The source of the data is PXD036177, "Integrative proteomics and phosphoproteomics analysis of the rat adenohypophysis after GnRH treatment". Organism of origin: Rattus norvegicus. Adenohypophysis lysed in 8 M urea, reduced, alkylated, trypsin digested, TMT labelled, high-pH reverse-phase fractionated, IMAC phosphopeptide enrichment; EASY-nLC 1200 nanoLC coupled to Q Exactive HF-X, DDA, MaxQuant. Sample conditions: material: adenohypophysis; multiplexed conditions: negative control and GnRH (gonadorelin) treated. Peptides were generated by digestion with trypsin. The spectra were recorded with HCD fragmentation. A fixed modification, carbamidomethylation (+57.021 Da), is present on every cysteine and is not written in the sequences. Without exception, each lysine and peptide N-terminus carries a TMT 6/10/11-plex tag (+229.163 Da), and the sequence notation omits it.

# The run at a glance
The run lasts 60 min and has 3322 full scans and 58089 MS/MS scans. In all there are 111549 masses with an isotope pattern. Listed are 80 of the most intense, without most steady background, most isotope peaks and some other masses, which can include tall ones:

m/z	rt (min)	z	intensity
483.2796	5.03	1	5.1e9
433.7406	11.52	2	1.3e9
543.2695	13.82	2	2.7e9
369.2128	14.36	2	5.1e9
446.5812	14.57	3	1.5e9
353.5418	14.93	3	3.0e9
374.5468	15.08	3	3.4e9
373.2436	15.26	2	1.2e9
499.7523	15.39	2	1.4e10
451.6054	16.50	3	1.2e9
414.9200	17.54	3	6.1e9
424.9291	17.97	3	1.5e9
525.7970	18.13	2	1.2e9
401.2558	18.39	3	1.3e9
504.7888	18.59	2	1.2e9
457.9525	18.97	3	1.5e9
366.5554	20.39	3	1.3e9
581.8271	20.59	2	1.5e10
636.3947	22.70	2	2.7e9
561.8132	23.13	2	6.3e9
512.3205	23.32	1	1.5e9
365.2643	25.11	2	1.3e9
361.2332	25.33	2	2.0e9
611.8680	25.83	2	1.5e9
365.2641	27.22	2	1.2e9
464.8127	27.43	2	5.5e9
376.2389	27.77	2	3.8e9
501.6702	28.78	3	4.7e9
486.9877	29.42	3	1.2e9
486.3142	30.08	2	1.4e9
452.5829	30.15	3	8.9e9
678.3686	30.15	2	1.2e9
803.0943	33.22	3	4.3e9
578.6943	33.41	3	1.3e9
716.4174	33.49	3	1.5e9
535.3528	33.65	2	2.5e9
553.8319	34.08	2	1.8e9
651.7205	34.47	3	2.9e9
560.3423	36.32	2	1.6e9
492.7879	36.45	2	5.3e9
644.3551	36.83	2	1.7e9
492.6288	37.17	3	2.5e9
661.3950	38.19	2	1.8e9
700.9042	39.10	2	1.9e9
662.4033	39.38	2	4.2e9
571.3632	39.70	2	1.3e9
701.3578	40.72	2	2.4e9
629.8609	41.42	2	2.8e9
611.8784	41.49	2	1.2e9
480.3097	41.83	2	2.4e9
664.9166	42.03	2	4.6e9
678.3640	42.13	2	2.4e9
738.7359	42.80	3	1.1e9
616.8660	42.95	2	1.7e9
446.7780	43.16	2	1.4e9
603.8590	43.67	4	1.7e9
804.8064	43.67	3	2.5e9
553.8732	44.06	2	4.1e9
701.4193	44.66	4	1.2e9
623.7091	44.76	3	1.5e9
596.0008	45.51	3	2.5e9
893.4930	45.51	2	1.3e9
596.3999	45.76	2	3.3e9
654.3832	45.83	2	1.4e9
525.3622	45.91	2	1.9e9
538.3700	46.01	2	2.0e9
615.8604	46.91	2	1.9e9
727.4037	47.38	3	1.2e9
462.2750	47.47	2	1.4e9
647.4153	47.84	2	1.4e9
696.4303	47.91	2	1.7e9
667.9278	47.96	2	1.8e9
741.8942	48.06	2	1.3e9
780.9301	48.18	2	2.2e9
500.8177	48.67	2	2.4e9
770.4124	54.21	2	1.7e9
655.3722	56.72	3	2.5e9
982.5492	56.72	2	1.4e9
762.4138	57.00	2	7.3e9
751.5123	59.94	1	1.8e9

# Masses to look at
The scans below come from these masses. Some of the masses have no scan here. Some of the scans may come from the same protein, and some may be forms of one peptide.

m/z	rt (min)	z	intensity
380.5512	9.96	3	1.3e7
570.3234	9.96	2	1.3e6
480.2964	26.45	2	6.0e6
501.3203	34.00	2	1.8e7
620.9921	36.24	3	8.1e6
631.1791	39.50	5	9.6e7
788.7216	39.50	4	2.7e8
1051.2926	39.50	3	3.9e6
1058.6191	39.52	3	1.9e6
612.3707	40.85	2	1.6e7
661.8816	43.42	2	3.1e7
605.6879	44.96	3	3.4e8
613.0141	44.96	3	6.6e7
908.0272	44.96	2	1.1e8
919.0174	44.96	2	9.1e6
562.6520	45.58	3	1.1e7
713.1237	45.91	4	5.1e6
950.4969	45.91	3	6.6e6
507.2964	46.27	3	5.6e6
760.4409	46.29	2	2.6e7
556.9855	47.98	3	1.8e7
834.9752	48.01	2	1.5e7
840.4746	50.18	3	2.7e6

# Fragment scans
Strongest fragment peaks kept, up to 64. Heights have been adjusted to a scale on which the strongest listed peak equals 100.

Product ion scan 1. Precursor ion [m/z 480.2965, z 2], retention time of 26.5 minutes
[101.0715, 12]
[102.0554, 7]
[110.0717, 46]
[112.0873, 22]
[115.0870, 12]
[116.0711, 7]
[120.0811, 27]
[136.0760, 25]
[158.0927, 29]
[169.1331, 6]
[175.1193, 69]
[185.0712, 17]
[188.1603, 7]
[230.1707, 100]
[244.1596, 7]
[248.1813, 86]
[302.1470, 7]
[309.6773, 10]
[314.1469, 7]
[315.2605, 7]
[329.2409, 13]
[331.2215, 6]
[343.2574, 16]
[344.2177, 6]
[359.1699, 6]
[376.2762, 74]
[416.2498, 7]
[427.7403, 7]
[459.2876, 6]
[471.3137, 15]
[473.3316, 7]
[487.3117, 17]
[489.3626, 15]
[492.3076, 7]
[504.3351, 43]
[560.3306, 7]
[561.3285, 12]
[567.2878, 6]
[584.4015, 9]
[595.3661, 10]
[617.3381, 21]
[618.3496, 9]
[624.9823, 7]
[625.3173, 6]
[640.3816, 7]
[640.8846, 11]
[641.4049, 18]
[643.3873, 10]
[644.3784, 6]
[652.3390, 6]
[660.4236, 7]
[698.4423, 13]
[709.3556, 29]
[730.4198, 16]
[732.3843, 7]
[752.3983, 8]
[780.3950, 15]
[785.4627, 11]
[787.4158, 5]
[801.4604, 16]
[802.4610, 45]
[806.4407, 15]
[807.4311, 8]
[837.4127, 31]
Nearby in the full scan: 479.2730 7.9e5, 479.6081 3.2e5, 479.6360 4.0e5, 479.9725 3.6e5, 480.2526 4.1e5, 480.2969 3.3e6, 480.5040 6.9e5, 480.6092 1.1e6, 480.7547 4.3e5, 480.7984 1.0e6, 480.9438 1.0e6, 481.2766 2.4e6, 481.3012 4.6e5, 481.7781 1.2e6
Plausible peptides: {"LGALGGSR": 0.99}
Ions assigned: y1+ at 175.1193, y7+ at 617.3381, b1+ at 343.2574, b3+ at 471.3137, b4+ at 584.4015, b6+ at 698.4423, y1-NH3+ at 158.0927, y3-NH3+ at 302.1470, y4-NH3+ at 359.1699, a1+ at 315.2605, imm. R-NH3 at 112.0873, cleaved tag at 230.1707

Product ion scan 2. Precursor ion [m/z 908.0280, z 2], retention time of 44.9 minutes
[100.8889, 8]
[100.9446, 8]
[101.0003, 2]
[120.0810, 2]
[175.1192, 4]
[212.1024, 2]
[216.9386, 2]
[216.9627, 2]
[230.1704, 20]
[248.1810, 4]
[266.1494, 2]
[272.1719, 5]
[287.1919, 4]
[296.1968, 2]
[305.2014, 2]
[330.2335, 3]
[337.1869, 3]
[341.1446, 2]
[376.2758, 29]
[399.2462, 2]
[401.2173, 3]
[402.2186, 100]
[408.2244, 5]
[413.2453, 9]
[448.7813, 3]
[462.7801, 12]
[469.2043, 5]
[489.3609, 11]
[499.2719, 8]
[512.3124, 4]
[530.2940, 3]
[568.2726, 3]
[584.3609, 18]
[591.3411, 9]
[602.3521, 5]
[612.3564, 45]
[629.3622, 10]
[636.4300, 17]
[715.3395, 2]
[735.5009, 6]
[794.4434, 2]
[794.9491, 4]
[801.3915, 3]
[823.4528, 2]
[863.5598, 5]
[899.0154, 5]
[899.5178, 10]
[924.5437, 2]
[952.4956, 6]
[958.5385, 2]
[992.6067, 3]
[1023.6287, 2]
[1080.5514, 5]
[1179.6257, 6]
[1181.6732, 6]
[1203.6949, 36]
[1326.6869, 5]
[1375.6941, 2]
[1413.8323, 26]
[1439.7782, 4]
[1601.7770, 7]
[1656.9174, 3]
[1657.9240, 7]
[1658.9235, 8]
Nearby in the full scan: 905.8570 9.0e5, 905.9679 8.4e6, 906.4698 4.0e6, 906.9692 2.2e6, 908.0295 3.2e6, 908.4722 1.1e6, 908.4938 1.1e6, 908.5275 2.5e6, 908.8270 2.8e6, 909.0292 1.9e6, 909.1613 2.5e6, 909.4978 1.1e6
Plausible peptides: {"GDPIPNEQVFIK": 0.99}
Ions assigned: y1+ at 376.2758, y2+ at 489.3609, y3+ at 636.4300, y4+ at 735.5009, y5+ at 863.5598, y6+ at 992.6067, y8+ at 1203.6949, y8++ at 602.3521, y10+ at 1413.8323, b1+ at 287.1919, b2+ at 402.2186, b3+ at 499.2719, b4+ at 612.3564, b6+ at 823.4528, b7+ at 952.4956, b8+ at 1080.5514, b9+ at 1179.6257, b10+ at 1326.6869, b11+ at 1439.7782, a4+ at 584.3609, precursor-H2O++ at 899.0154, precursor-NH3++ at 899.5178, internal PN at 212.1024, internal PNE at 341.1446, internal PNEQ at 469.2043, internal PNEQV at 568.2726, internal PNEQVF at 715.3395, imm. F at 120.0810, cleaved tag at 230.1704

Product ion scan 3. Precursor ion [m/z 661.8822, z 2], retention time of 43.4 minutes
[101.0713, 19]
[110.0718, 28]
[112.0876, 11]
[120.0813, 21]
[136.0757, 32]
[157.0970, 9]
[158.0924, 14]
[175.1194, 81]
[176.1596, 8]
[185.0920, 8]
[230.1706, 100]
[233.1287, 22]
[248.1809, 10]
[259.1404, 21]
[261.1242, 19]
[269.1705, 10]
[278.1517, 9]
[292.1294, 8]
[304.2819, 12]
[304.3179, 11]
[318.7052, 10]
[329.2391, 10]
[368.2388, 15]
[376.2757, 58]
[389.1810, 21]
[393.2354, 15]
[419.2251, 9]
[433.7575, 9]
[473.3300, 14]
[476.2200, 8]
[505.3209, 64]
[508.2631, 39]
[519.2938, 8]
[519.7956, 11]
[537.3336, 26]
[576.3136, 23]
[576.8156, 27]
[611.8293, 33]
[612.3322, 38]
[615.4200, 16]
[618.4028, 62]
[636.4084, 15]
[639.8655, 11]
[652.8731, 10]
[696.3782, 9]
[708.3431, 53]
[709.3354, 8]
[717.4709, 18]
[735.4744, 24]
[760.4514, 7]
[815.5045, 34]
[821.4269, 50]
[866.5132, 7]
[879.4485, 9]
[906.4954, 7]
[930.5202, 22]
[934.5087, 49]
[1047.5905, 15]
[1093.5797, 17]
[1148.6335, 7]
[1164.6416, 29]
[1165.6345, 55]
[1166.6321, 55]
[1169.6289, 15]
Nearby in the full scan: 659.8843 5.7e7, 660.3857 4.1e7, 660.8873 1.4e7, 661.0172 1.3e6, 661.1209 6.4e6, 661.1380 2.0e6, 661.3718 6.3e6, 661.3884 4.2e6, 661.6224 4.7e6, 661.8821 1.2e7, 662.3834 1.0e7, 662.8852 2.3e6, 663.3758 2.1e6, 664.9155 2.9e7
Plausible peptides: {"YDAEILLTR": 0.99}
Ions assigned: y1+ at 175.1194, y5+ at 615.4200, y7+ at 815.5045, y8+ at 930.5202, b1+ at 393.2354, b2+ at 508.2631, b4+ at 708.3431, b5+ at 821.4269, b6+ at 934.5087, b7+ at 1047.5905, b8+ at 1148.6335, y1-NH3+ at 158.0924, y2-NH3+ at 259.1404, precursor-H2O++ at 652.8731, imm. R-NH3 at 112.0876, imm. Y at 136.0757, cleaved tag at 230.1706
Probably co-isolated: LGHVVMGNNAVSPYQQVIEK (4+, m/z 661.12): y1+ at 376.2757, y2+ at 505.3209, b3+ at 537.3336, y3+ at 618.4028, b4+ at 636.4084, y4+ at 717.4709, b5+ at 735.4744, b6+ at 866.5132

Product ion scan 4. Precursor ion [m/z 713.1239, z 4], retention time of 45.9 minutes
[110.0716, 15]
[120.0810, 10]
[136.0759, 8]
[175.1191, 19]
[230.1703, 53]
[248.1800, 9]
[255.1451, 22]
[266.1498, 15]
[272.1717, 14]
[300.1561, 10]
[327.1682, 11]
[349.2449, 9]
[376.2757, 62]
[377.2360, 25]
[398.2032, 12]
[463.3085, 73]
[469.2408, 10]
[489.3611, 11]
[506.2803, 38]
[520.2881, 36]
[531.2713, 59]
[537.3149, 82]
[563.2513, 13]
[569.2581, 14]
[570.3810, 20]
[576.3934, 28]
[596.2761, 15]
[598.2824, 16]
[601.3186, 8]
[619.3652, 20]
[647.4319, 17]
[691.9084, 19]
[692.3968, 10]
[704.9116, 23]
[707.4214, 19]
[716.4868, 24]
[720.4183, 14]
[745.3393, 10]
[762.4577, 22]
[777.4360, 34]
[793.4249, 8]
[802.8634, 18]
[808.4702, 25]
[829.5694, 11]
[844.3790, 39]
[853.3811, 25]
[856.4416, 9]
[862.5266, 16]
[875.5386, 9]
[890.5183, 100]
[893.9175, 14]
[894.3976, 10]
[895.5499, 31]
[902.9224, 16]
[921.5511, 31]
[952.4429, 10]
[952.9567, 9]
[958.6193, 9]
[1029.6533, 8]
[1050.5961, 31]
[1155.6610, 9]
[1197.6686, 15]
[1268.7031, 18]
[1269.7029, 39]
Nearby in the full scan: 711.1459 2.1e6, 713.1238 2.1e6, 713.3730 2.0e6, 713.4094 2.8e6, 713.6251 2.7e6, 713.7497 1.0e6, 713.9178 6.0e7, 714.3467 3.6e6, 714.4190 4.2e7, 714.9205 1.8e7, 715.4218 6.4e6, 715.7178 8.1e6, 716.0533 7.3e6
Plausible peptides: {"QQN[Deamidated]SHGGFSSTQDTVVALDALSK": 0.75, "Q[Deamidated]QNSHGGFSSTQDTVVALDALSK": 0.10, "QQ[Deamidated]NSHGGFSSTQDTVVALDALSK": 0.10}
The peaks do not settle the modification site.
Ions assigned for the first candidate: y1+ at 376.2757, y2+ at 463.3085, y3+ at 576.3934, y4+ at 647.4319, y5+ at 762.4577, y6+ at 875.5386, b3+ at 601.3186, b12++ at 745.3393, b13++ at 802.8634, b14++ at 853.3811, b15++ at 902.9224, b16++ at 952.4429, b14-H2O++ at 844.3790, b15-H2O++ at 893.9175, b15-NH3++ at 894.3976, internal ALD at 300.1561, imm. H at 110.0716, imm. F at 120.0810, cleaved tag at 230.1703

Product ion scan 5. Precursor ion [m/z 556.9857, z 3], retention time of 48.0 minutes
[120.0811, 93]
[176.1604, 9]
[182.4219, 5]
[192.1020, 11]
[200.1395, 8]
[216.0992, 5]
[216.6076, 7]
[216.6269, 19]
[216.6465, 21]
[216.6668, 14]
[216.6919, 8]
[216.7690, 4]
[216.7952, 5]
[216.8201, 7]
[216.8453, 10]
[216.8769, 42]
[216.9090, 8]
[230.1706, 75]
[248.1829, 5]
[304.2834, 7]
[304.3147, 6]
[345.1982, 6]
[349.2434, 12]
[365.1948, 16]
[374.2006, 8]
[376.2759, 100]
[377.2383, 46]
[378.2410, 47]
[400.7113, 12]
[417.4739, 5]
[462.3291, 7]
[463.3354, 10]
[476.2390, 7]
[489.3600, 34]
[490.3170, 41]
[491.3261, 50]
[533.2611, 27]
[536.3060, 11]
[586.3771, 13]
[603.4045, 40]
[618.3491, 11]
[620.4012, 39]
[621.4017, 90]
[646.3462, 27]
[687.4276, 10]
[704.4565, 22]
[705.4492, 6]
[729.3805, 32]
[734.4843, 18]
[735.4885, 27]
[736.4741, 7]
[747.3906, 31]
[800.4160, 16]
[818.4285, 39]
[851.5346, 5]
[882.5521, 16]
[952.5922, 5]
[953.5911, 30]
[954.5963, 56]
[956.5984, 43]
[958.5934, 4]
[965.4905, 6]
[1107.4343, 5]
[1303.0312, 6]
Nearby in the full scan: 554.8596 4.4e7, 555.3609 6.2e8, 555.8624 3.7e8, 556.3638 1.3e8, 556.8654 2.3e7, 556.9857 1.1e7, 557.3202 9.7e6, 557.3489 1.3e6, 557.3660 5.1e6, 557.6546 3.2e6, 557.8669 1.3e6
Plausible peptides: {"DMGLTAFTNLK": 0.99}
Ions assigned: y1+ at 376.2759, y2+ at 489.3600, y3+ at 603.4045, y4+ at 704.4565, y5+ at 851.5346, b1+ at 345.1982, b2+ at 476.2390, b3+ at 533.2611, b4+ at 646.3462, b5+ at 747.3906, b6+ at 818.4285, b7+ at 965.4905, y3-NH3+ at 586.3771, y4-NH3+ at 687.4276, b5-H2O+ at 729.3805, b6-H2O+ at 800.4160, a4+ at 618.3491, imm. F at 120.0811, cleaved tag at 230.1706

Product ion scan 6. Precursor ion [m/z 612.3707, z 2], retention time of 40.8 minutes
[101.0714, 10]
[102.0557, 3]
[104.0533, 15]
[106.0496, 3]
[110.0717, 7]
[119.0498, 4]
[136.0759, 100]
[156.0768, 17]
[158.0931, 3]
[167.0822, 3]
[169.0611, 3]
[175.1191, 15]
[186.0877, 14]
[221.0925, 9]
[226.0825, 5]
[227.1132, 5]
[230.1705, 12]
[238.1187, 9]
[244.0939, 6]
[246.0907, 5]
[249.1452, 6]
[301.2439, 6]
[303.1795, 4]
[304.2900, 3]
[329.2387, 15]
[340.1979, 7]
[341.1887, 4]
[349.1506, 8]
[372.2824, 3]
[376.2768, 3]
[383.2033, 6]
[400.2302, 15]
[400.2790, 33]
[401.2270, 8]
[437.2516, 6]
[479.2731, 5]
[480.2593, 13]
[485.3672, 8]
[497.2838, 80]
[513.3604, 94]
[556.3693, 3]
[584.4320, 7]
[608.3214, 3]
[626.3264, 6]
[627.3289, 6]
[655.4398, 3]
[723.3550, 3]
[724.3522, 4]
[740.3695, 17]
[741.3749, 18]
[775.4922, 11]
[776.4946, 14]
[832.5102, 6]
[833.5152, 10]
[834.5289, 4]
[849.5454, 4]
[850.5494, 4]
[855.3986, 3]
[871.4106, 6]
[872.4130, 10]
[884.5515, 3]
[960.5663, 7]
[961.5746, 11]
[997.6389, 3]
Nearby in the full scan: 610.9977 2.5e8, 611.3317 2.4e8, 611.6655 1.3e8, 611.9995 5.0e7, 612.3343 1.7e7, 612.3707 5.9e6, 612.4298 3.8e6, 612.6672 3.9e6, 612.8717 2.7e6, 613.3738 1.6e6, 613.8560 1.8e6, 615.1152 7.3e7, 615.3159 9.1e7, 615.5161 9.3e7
Plausible peptides: {"VVAGVASALAH": 0.65}
Ions assigned: y1+ at 156.0768, y2+ at 227.1132, y3+ at 340.1979, b1+ at 329.2387, b4+ at 556.3693, b5+ at 655.4398, b8+ at 884.5515, b9+ at 997.6389, y5-H2O+ at 480.2593, a1+ at 301.2439, imm. H at 110.0717, cleaved tag at 230.1705

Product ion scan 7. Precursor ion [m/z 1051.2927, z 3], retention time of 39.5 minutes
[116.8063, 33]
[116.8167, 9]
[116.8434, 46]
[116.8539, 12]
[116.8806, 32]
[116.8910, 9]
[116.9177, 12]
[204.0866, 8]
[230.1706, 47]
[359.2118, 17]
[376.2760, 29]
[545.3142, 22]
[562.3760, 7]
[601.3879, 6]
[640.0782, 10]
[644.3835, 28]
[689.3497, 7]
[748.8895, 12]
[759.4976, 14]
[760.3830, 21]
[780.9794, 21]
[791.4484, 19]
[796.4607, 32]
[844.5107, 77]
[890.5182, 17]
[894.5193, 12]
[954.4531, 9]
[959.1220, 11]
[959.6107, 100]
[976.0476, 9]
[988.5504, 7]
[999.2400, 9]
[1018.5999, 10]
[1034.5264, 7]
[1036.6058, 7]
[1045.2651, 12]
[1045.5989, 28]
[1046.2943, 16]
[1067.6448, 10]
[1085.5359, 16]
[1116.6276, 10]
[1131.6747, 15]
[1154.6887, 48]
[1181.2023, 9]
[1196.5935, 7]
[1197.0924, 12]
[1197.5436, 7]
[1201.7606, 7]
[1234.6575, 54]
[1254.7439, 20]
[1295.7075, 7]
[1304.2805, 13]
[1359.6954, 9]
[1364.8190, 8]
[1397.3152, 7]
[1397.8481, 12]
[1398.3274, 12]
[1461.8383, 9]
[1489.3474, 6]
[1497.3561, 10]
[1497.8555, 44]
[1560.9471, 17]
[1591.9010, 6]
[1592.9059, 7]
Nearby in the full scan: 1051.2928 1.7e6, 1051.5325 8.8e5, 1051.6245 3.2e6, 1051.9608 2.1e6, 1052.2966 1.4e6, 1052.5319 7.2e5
Plausible peptides: {"ESVVFVQTDKPVYKPGQSVK": 0.99}
Ions assigned: y1+ at 376.2760, y3+ at 562.3760, y6+ at 844.5107, y7+ at 1201.7606, y7++ at 601.3879, y8+ at 1364.8190, y10+ at 1560.9471, y10++ at 780.9794, y11++ at 959.6107, y13++ at 1067.6448, y14++ at 1131.6747, y15++ at 1181.2023, y16++ at 1254.7439, y17++ at 1304.2805, y19++ at 1397.3152, b1+ at 359.2118, b3+ at 545.3142, b4+ at 644.3835, b5+ at 791.4484, b6+ at 890.5182, b9+ at 1234.6575, b10+ at 1591.9010, b10++ at 796.4607, b12++ at 894.5193, b13++ at 976.0476, b14++ at 1154.6887, precursor-NH3+++ at 1045.5989, cleaved tag at 230.1706, b10+ isotope at 1592.9059

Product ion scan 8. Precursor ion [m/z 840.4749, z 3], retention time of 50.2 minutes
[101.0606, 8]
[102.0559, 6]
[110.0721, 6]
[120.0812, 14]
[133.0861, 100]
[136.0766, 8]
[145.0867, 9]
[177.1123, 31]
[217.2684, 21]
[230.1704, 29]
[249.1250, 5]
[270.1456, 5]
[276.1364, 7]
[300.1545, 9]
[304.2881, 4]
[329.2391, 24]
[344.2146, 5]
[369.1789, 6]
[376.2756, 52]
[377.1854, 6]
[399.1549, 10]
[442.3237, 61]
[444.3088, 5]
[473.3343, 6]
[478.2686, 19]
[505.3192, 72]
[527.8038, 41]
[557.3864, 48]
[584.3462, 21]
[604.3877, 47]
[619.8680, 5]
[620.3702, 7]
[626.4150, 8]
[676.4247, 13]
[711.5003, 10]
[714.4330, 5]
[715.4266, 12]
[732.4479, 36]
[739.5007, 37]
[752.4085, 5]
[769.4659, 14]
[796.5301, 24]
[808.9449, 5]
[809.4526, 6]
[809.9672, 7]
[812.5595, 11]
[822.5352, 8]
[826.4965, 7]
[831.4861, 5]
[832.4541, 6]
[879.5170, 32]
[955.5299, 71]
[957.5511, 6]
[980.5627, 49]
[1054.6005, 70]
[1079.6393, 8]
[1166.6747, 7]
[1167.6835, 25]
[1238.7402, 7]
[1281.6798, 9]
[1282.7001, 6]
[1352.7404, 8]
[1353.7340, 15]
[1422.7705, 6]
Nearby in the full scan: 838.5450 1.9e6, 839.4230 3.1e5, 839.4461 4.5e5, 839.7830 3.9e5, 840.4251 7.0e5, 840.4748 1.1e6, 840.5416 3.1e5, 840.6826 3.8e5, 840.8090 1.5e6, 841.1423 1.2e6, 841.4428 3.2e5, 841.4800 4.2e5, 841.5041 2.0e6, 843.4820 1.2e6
Plausible peptides: {"TILPDGEVIADSVTFQVEK": 0.99}
Ions assigned: y1+ at 376.2756, y2+ at 505.3192, y3+ at 604.3877, y4+ at 732.4479, y5+ at 879.5170, y6+ at 980.5627, y7+ at 1079.6393, y8+ at 1166.6747, y9+ at 1281.6798, y10+ at 1352.7404, b2+ at 444.3088, b3+ at 557.3864, b5+ at 769.4659, b6+ at 826.4965, b7+ at 955.5299, b8+ at 1054.6005, b9+ at 1167.6835, b11+ at 1353.7340, y4-H2O+ at 714.4330, y4-NH3+ at 715.4266, b12-H2O+ at 1422.7705, internal TF at 249.1250, internal FQ at 276.1364, internal IAD at 300.1545, internal TFQ at 377.1854, internal PDGE at 399.1549, imm. E at 102.0559, imm. F at 120.0812, cleaved tag at 230.1704

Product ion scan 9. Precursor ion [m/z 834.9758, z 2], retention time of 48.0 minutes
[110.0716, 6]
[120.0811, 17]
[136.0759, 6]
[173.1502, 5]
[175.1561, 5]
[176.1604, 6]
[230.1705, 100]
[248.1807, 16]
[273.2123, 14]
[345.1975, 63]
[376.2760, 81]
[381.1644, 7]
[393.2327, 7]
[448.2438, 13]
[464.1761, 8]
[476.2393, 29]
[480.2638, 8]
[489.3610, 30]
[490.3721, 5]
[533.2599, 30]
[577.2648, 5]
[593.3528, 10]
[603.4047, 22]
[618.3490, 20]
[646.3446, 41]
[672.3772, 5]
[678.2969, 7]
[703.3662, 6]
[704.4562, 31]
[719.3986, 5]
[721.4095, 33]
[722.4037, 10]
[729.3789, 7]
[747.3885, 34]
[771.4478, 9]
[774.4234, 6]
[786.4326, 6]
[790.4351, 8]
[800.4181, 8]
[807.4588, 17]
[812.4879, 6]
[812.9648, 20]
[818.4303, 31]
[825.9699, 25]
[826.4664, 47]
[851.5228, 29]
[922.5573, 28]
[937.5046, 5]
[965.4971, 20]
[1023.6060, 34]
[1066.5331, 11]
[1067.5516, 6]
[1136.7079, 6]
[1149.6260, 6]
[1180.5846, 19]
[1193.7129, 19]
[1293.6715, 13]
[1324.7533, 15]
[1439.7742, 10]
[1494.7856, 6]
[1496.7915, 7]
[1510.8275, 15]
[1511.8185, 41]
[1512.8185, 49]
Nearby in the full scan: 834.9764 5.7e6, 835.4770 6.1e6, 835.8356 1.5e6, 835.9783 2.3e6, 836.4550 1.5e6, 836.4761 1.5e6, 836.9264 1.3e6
Same neutral mass as scan 5, at another charge and at about the same time. Recurring here: that scan's b5+, b6+, b7+, y1+, y2+, y3+, y4+ and y5+.
Plausible peptides: {"DMGLTAFTNLK": 0.99}
Ions assigned: y1+ at 376.2760, y2+ at 489.3610, y3+ at 603.4047, y4+ at 704.4562, y5+ at 851.5228, y6+ at 922.5573, y7+ at 1023.6060, y9+ at 1193.7129, y10+ at 1324.7533, b1+ at 345.1975, b2+ at 476.2393, b3+ at 533.2599, b4+ at 646.3446, b5+ at 747.3885, b6+ at 818.4303, b7+ at 965.4971, b9+ at 1180.5846, b10+ at 1293.6715, b5-H2O+ at 729.3789, b6-H2O+ at 800.4181, a2+ at 448.2438, a4+ at 618.3490, a5+ at 719.3986, a6+ at 790.4351, a7+ at 937.5046, precursor-H2O++ at 825.9699, precursor-NH3++ at 826.4664, imm. F at 120.0811, cleaved tag at 230.1705

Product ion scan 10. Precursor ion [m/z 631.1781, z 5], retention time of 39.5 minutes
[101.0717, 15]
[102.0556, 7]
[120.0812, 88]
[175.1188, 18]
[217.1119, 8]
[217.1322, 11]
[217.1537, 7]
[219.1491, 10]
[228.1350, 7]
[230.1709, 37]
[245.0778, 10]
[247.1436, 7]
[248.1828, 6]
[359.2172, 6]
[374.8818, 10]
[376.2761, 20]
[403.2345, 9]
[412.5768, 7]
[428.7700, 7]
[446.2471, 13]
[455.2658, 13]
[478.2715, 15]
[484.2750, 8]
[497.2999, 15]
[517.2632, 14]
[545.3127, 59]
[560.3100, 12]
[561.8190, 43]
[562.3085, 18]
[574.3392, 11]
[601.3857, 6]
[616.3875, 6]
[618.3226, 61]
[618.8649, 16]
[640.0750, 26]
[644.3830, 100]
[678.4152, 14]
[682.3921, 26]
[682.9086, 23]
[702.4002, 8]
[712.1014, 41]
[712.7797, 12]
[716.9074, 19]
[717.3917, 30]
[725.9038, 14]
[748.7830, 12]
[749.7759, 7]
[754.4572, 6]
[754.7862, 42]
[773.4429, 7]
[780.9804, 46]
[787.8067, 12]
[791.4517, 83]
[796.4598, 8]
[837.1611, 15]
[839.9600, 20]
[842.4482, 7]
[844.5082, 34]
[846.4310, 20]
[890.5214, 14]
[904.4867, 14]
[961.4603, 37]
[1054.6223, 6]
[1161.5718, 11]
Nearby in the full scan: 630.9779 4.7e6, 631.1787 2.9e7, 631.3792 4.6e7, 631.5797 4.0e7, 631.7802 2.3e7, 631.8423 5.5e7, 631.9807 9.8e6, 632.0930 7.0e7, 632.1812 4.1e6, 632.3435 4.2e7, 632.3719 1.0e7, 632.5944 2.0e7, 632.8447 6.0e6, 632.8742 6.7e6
Same neutral mass as scan 7, at another charge and at about the same time. The peaks in common include that scan's b4+, b5+, b6+, b10++, y1+, y6+, y7++ and y10++.
Plausible peptides: {"ESVVFVQTDKPVYKPGQSVK": 0.99}
Ions assigned: y1+ at 376.2761, y6+ at 844.5082, y7++ at 601.3857, y10++ at 780.9804, y11+++ at 640.0750, y12+++ at 678.4152, y13+++ at 712.1014, y14+++ at 754.7862, y15+++ at 787.8067, b1+ at 359.2172, b2+ at 446.2471, b3+ at 545.3127, b4+ at 644.3830, b5+ at 791.4517, b6+ at 890.5214, b10++ at 796.4598, b5-H2O+ at 773.4429, a4+ at 616.3875, internal VF-CO at 219.1491, internal VQ at 228.1350, internal VF at 247.1436, internal TDK at 574.3392, internal QTDK at 702.4002, imm. Q at 101.0717, imm. E at 102.0556, imm. F at 120.0812, cleaved tag at 230.1709

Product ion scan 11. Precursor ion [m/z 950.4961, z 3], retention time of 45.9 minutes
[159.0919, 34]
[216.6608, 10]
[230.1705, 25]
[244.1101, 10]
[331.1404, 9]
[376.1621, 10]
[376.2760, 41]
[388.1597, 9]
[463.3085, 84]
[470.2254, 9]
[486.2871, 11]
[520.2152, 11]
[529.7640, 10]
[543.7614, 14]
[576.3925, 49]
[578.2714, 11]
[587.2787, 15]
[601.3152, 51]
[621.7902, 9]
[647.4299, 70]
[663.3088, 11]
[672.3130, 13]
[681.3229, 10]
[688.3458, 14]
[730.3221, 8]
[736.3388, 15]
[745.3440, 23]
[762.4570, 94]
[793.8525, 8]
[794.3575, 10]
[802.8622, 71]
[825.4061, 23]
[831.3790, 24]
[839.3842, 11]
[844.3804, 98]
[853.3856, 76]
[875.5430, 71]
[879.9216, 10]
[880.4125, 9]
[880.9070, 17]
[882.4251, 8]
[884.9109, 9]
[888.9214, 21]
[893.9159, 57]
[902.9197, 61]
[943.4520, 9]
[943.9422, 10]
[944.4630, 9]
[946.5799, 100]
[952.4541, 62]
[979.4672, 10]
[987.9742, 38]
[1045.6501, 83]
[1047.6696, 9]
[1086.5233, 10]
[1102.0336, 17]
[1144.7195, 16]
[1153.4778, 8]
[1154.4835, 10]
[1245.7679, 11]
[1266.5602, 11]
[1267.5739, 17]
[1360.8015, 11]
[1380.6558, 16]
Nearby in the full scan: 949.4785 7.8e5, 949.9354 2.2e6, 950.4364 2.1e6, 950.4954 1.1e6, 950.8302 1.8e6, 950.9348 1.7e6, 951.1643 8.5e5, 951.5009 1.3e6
Plausible peptides: {"QQN[Deamidated]SHGGFSSTQDTVVALDALSK": 0.85, "Q[Deamidated]QNSHGGFSSTQDTVVALDALSK": 0.15}
The peaks do not settle the modification site.
Ions assigned for the first candidate: y1+ at 376.2760, y2+ at 463.3085, y3+ at 576.3925, y4+ at 647.4299, y5+ at 762.4570, y6+ at 875.5430, y7+ at 946.5799, y8+ at 1045.6501, y9+ at 1144.7195, y10+ at 1245.7679, y11+ at 1360.8015, b2+ at 486.2871, b3+ at 601.3152, b4+ at 688.3458, b5+ at 825.4061, b6+ at 882.4251, b7++ at 470.2254, b8+ at 1086.5233, b8++ at 543.7614, b9++ at 587.2787, b11++ at 681.3229, b12++ at 745.3440, b13++ at 802.8622, b14++ at 853.3856, b15++ at 902.9197, b16++ at 952.4541, b17++ at 987.9742, b19++ at 1102.0336, b9-H2O++ at 578.2714, b10-H2O++ at 621.7902, b11-H2O++ at 672.3130, b12-H2O++ at 736.3388, b13-H2O++ at 793.8525, b13-NH3++ at 794.3575, b14-H2O++ at 844.3804, b15-H2O++ at 893.9159, b16-H2O++ at 943.4520, b16-NH3++ at 943.9422, b17-NH3++ at 979.4672, cleaved tag at 230.1705

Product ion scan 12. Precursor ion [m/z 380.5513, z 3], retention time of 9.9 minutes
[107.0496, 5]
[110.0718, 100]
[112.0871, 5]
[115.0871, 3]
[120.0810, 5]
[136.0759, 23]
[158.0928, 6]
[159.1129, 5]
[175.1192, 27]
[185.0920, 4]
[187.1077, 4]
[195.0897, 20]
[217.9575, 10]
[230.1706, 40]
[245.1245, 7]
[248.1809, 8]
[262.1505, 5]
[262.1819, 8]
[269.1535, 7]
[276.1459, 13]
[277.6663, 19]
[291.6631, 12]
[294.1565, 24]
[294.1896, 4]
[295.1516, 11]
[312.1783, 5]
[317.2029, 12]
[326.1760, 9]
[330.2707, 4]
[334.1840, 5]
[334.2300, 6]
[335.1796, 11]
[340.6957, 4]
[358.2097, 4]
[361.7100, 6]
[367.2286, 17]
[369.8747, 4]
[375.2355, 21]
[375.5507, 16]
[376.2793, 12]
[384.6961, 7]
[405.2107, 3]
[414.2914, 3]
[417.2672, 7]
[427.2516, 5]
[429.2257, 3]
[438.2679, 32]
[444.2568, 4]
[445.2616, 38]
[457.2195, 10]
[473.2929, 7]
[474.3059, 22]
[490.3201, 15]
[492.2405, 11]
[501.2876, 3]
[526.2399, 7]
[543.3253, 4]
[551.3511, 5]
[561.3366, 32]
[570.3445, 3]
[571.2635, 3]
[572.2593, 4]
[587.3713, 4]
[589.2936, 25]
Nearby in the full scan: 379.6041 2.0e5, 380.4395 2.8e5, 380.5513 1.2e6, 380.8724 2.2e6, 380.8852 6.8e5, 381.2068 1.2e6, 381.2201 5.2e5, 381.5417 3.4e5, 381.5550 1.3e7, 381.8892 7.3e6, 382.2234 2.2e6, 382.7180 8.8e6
Plausible peptides: {"HAIPSTER": 0.99}
Ions assigned: y1+ at 175.1192, y3+ at 405.2107, y4+ at 492.2405, y5+ at 589.2936, y5++ at 295.1516, b1+ at 367.2286, b2+ at 438.2679, b3+ at 551.3511, y1-NH3+ at 158.0928, imm. H at 110.0718, imm. R-NH3 at 112.0871, cleaved tag at 230.1706

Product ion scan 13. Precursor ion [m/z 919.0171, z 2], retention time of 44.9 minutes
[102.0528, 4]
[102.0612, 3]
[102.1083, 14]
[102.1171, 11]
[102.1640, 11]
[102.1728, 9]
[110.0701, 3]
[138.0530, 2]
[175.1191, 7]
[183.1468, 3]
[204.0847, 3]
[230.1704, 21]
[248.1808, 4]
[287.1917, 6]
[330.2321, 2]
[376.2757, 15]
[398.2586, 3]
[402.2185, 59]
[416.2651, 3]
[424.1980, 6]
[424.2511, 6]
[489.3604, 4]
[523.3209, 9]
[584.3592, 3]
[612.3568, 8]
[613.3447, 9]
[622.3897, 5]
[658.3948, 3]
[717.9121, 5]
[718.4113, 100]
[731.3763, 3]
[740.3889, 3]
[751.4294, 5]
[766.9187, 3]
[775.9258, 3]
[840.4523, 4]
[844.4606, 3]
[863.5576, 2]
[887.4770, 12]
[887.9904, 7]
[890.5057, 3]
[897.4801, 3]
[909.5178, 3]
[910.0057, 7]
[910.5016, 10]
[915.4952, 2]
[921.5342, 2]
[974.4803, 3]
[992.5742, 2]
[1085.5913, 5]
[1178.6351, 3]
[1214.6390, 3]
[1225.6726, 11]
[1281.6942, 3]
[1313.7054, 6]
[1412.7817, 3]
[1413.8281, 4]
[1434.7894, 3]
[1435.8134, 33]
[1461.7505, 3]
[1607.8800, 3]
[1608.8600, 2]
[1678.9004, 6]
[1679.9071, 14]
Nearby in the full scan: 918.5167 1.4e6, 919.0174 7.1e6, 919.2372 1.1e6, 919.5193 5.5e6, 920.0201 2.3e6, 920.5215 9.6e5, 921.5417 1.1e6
Relative to scan 2, this peptide measures about 21.98 Da heavier. Shared peaks include that scan's b1+, b2+, b4+, y1+, y2+ and y5+. Moved by the same mass, divided by the ion's charge: scan 2's b7+ to 974.4803, b11+ to 1461.7505, y8+ to 1225.6726, y8++ to 613.3447, y10+ to 1435.8134.
Plausible peptides: {"GDPIPNEQVFIK and a sodium ion in place of a proton (+21.982 Da), position not fixed by the fragments": 0.90}
Ions assigned: y1+ at 376.2757, y2+ at 489.3604, y5+ at 863.5576, y8+ at 1225.6726, y8++ at 613.3447, y10+ at 1435.8134, y10++ at 718.4113, y11++ at 775.9258, b1+ at 287.1917, b2+ at 402.2185, b4+ at 612.3568, b7+ at 974.4803, b11+ at 1461.7505, y11-H2O++ at 766.9187, a4+ at 584.3592, precursor-H2O++ at 910.0057, precursor-NH3++ at 910.5016, cleaved tag at 230.1704

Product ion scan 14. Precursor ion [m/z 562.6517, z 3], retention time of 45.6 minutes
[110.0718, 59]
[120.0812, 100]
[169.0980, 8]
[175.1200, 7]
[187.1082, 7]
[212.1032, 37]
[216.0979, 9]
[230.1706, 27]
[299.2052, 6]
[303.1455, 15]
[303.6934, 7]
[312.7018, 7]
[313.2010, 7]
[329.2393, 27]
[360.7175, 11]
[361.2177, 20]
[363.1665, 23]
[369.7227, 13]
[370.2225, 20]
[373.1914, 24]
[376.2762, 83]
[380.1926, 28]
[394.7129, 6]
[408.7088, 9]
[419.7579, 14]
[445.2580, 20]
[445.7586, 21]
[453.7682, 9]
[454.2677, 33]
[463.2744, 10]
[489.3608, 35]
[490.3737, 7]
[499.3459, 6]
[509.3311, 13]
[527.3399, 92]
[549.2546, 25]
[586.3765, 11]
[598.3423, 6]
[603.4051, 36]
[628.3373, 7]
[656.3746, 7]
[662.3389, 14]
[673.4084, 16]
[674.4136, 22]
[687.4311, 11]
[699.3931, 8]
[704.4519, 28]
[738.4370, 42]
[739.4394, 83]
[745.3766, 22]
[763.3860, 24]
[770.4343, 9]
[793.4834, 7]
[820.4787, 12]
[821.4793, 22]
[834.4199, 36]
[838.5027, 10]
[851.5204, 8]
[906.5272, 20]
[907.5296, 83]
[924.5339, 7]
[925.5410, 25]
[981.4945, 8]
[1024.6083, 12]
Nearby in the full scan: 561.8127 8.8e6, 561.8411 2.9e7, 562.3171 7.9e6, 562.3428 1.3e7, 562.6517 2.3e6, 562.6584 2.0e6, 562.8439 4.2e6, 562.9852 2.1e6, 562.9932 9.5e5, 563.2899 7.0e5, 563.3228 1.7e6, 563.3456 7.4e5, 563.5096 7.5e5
Plausible peptides: {"DM[Oxidation]GLTAFTNLK selected as M+1": 0.99}
Ions assigned: y1+ at 376.2762, y2+ at 489.3608, y3+ at 603.4051, y4+ at 704.4519, y5+ at 851.5204, b3+ at 549.2546, b4+ at 662.3389, b5+ at 763.3860, b6+ at 834.4199, b7+ at 981.4945, y3-NH3+ at 586.3765, y4-NH3+ at 687.4311, b4-CH4SO+ at 598.3423, b5-CH4SO+ at 699.3931, b5-H2O+ at 745.3766, internal FTN at 363.1665, imm. F at 120.0812, cleaved tag at 230.1706

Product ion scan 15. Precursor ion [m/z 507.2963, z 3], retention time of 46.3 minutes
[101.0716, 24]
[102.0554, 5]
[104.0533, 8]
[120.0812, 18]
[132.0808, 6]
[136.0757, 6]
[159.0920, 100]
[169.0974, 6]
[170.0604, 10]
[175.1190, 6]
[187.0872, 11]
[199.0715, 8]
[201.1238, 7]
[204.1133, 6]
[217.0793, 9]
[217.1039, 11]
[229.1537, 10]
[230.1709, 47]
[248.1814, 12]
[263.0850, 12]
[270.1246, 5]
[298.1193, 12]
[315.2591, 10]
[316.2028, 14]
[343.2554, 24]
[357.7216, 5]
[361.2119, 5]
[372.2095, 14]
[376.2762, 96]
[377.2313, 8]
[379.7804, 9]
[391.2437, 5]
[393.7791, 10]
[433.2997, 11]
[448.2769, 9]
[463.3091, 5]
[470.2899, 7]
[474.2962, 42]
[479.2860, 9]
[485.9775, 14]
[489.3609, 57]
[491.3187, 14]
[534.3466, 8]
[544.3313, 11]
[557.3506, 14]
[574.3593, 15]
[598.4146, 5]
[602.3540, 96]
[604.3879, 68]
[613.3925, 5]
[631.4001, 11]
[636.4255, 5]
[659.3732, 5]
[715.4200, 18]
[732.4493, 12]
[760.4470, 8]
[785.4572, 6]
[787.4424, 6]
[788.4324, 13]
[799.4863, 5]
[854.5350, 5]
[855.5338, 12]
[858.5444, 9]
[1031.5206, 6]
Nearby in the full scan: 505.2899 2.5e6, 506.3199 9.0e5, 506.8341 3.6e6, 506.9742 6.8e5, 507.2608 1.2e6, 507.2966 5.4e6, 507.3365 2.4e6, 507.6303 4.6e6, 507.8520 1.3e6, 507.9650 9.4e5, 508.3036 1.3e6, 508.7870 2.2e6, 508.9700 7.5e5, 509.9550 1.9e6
Plausible peptides: {"IMQWQDIK": 0.99}
Ions assigned: y1+ at 376.2762, y2+ at 489.3609, y3+ at 604.3879, y4+ at 732.4493, b1+ at 343.2554, b2+ at 474.2962, b3+ at 602.3540, b4+ at 788.4324, b6+ at 1031.5206, y4-NH3+ at 715.4200, y4-H2O++ at 357.7216, a1+ at 315.2591, a3+ at 574.3593, imm. Q at 101.0716, imm. M at 104.0533, imm. W at 159.0920, cleaved tag at 230.1709

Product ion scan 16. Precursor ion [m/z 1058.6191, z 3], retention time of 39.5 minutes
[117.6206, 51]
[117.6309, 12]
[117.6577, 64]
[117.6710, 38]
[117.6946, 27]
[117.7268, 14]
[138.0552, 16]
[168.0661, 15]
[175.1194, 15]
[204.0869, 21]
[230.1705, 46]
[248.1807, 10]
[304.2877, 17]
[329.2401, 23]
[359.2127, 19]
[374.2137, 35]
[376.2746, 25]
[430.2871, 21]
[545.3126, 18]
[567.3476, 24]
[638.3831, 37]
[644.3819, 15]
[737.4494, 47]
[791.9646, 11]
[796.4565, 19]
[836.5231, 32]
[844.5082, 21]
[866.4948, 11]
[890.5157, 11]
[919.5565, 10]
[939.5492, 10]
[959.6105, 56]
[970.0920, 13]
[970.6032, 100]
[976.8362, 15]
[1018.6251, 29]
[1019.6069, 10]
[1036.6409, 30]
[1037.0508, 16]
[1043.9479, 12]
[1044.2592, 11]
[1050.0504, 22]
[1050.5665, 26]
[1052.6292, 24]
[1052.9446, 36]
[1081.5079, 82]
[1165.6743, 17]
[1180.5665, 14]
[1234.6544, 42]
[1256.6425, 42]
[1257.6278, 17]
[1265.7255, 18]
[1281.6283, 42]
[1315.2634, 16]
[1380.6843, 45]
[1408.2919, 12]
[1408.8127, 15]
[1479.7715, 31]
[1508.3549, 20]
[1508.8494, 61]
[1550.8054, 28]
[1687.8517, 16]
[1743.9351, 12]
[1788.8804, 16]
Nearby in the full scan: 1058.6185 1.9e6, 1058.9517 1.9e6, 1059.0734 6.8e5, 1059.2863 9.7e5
Plausible peptides: no confident match

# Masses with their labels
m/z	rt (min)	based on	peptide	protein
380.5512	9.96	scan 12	HAIPSTER	Larp4b
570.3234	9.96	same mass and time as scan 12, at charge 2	HAIPSTER	Larp4b
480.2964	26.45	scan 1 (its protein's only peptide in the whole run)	LGALGGSR	Rmdn3 (rests on one peptide)
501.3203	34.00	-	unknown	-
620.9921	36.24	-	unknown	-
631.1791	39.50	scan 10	ESVVFVQTDKPVYKPGQSVK	Mug1
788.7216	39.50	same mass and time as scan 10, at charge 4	ESVVFVQTDKPVYKPGQSVK	Mug1
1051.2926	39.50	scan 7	ESVVFVQTDKPVYKPGQSVK	Mug1
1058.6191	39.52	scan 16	unknown	-
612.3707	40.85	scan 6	VVAGVASALAH (uncertain)	Hbb (or a close relative), if the peptide is right
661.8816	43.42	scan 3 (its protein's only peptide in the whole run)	YDAEILLTR	Clcc1 (rests on one peptide)
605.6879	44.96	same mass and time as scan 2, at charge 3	GDPIPNEQVFIK	Mug1 (or a close relative)
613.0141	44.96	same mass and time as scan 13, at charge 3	GDPIPNEQVFIK plus a sodium ion in place of a proton (+21.982 Da), site not determined	Mug1 (or a close relative)
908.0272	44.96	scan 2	GDPIPNEQVFIK	Mug1 (or a close relative)
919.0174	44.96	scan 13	GDPIPNEQVFIK with a sodium ion in place of a proton (+21.982 Da) (unlocalised)	Mug1 (or a close relative)
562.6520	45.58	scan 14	DM[Oxidation]GLTAFTNLK selected as M+1	Mug1 (or a close relative)
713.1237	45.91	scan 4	QQN[Deamidated]SHGGFSSTQDTVVALDALSK (site uncertain)	Mug1 (or a close relative)
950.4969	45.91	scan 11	QQN[Deamidated]SHGGFSSTQDTVVALDALSK (site uncertain)	Mug1 (or a close relative)
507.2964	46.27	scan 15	IMQWQDIK	Mug1
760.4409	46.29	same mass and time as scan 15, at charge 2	IMQWQDIK	Mug1
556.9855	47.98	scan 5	DMGLTAFTNLK	Mug1 (or a close relative)
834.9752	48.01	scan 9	DMGLTAFTNLK	Mug1 (or a close relative)
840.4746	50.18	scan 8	TILPDGEVIADSVTFQVEK	Mug1

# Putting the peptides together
- Scans 2, 4, 5, 7, 8, 9, 10, 11, 13, 14 and 15: 6 peptides of Murinoglobulin-1 (Mug1, Q03626). These scans cover residues 126-145, 175-182, 374-385, 544-562, 672-682 and 1254-1276 of its 1487 residues. 3 of the peptides could also come from a close relative.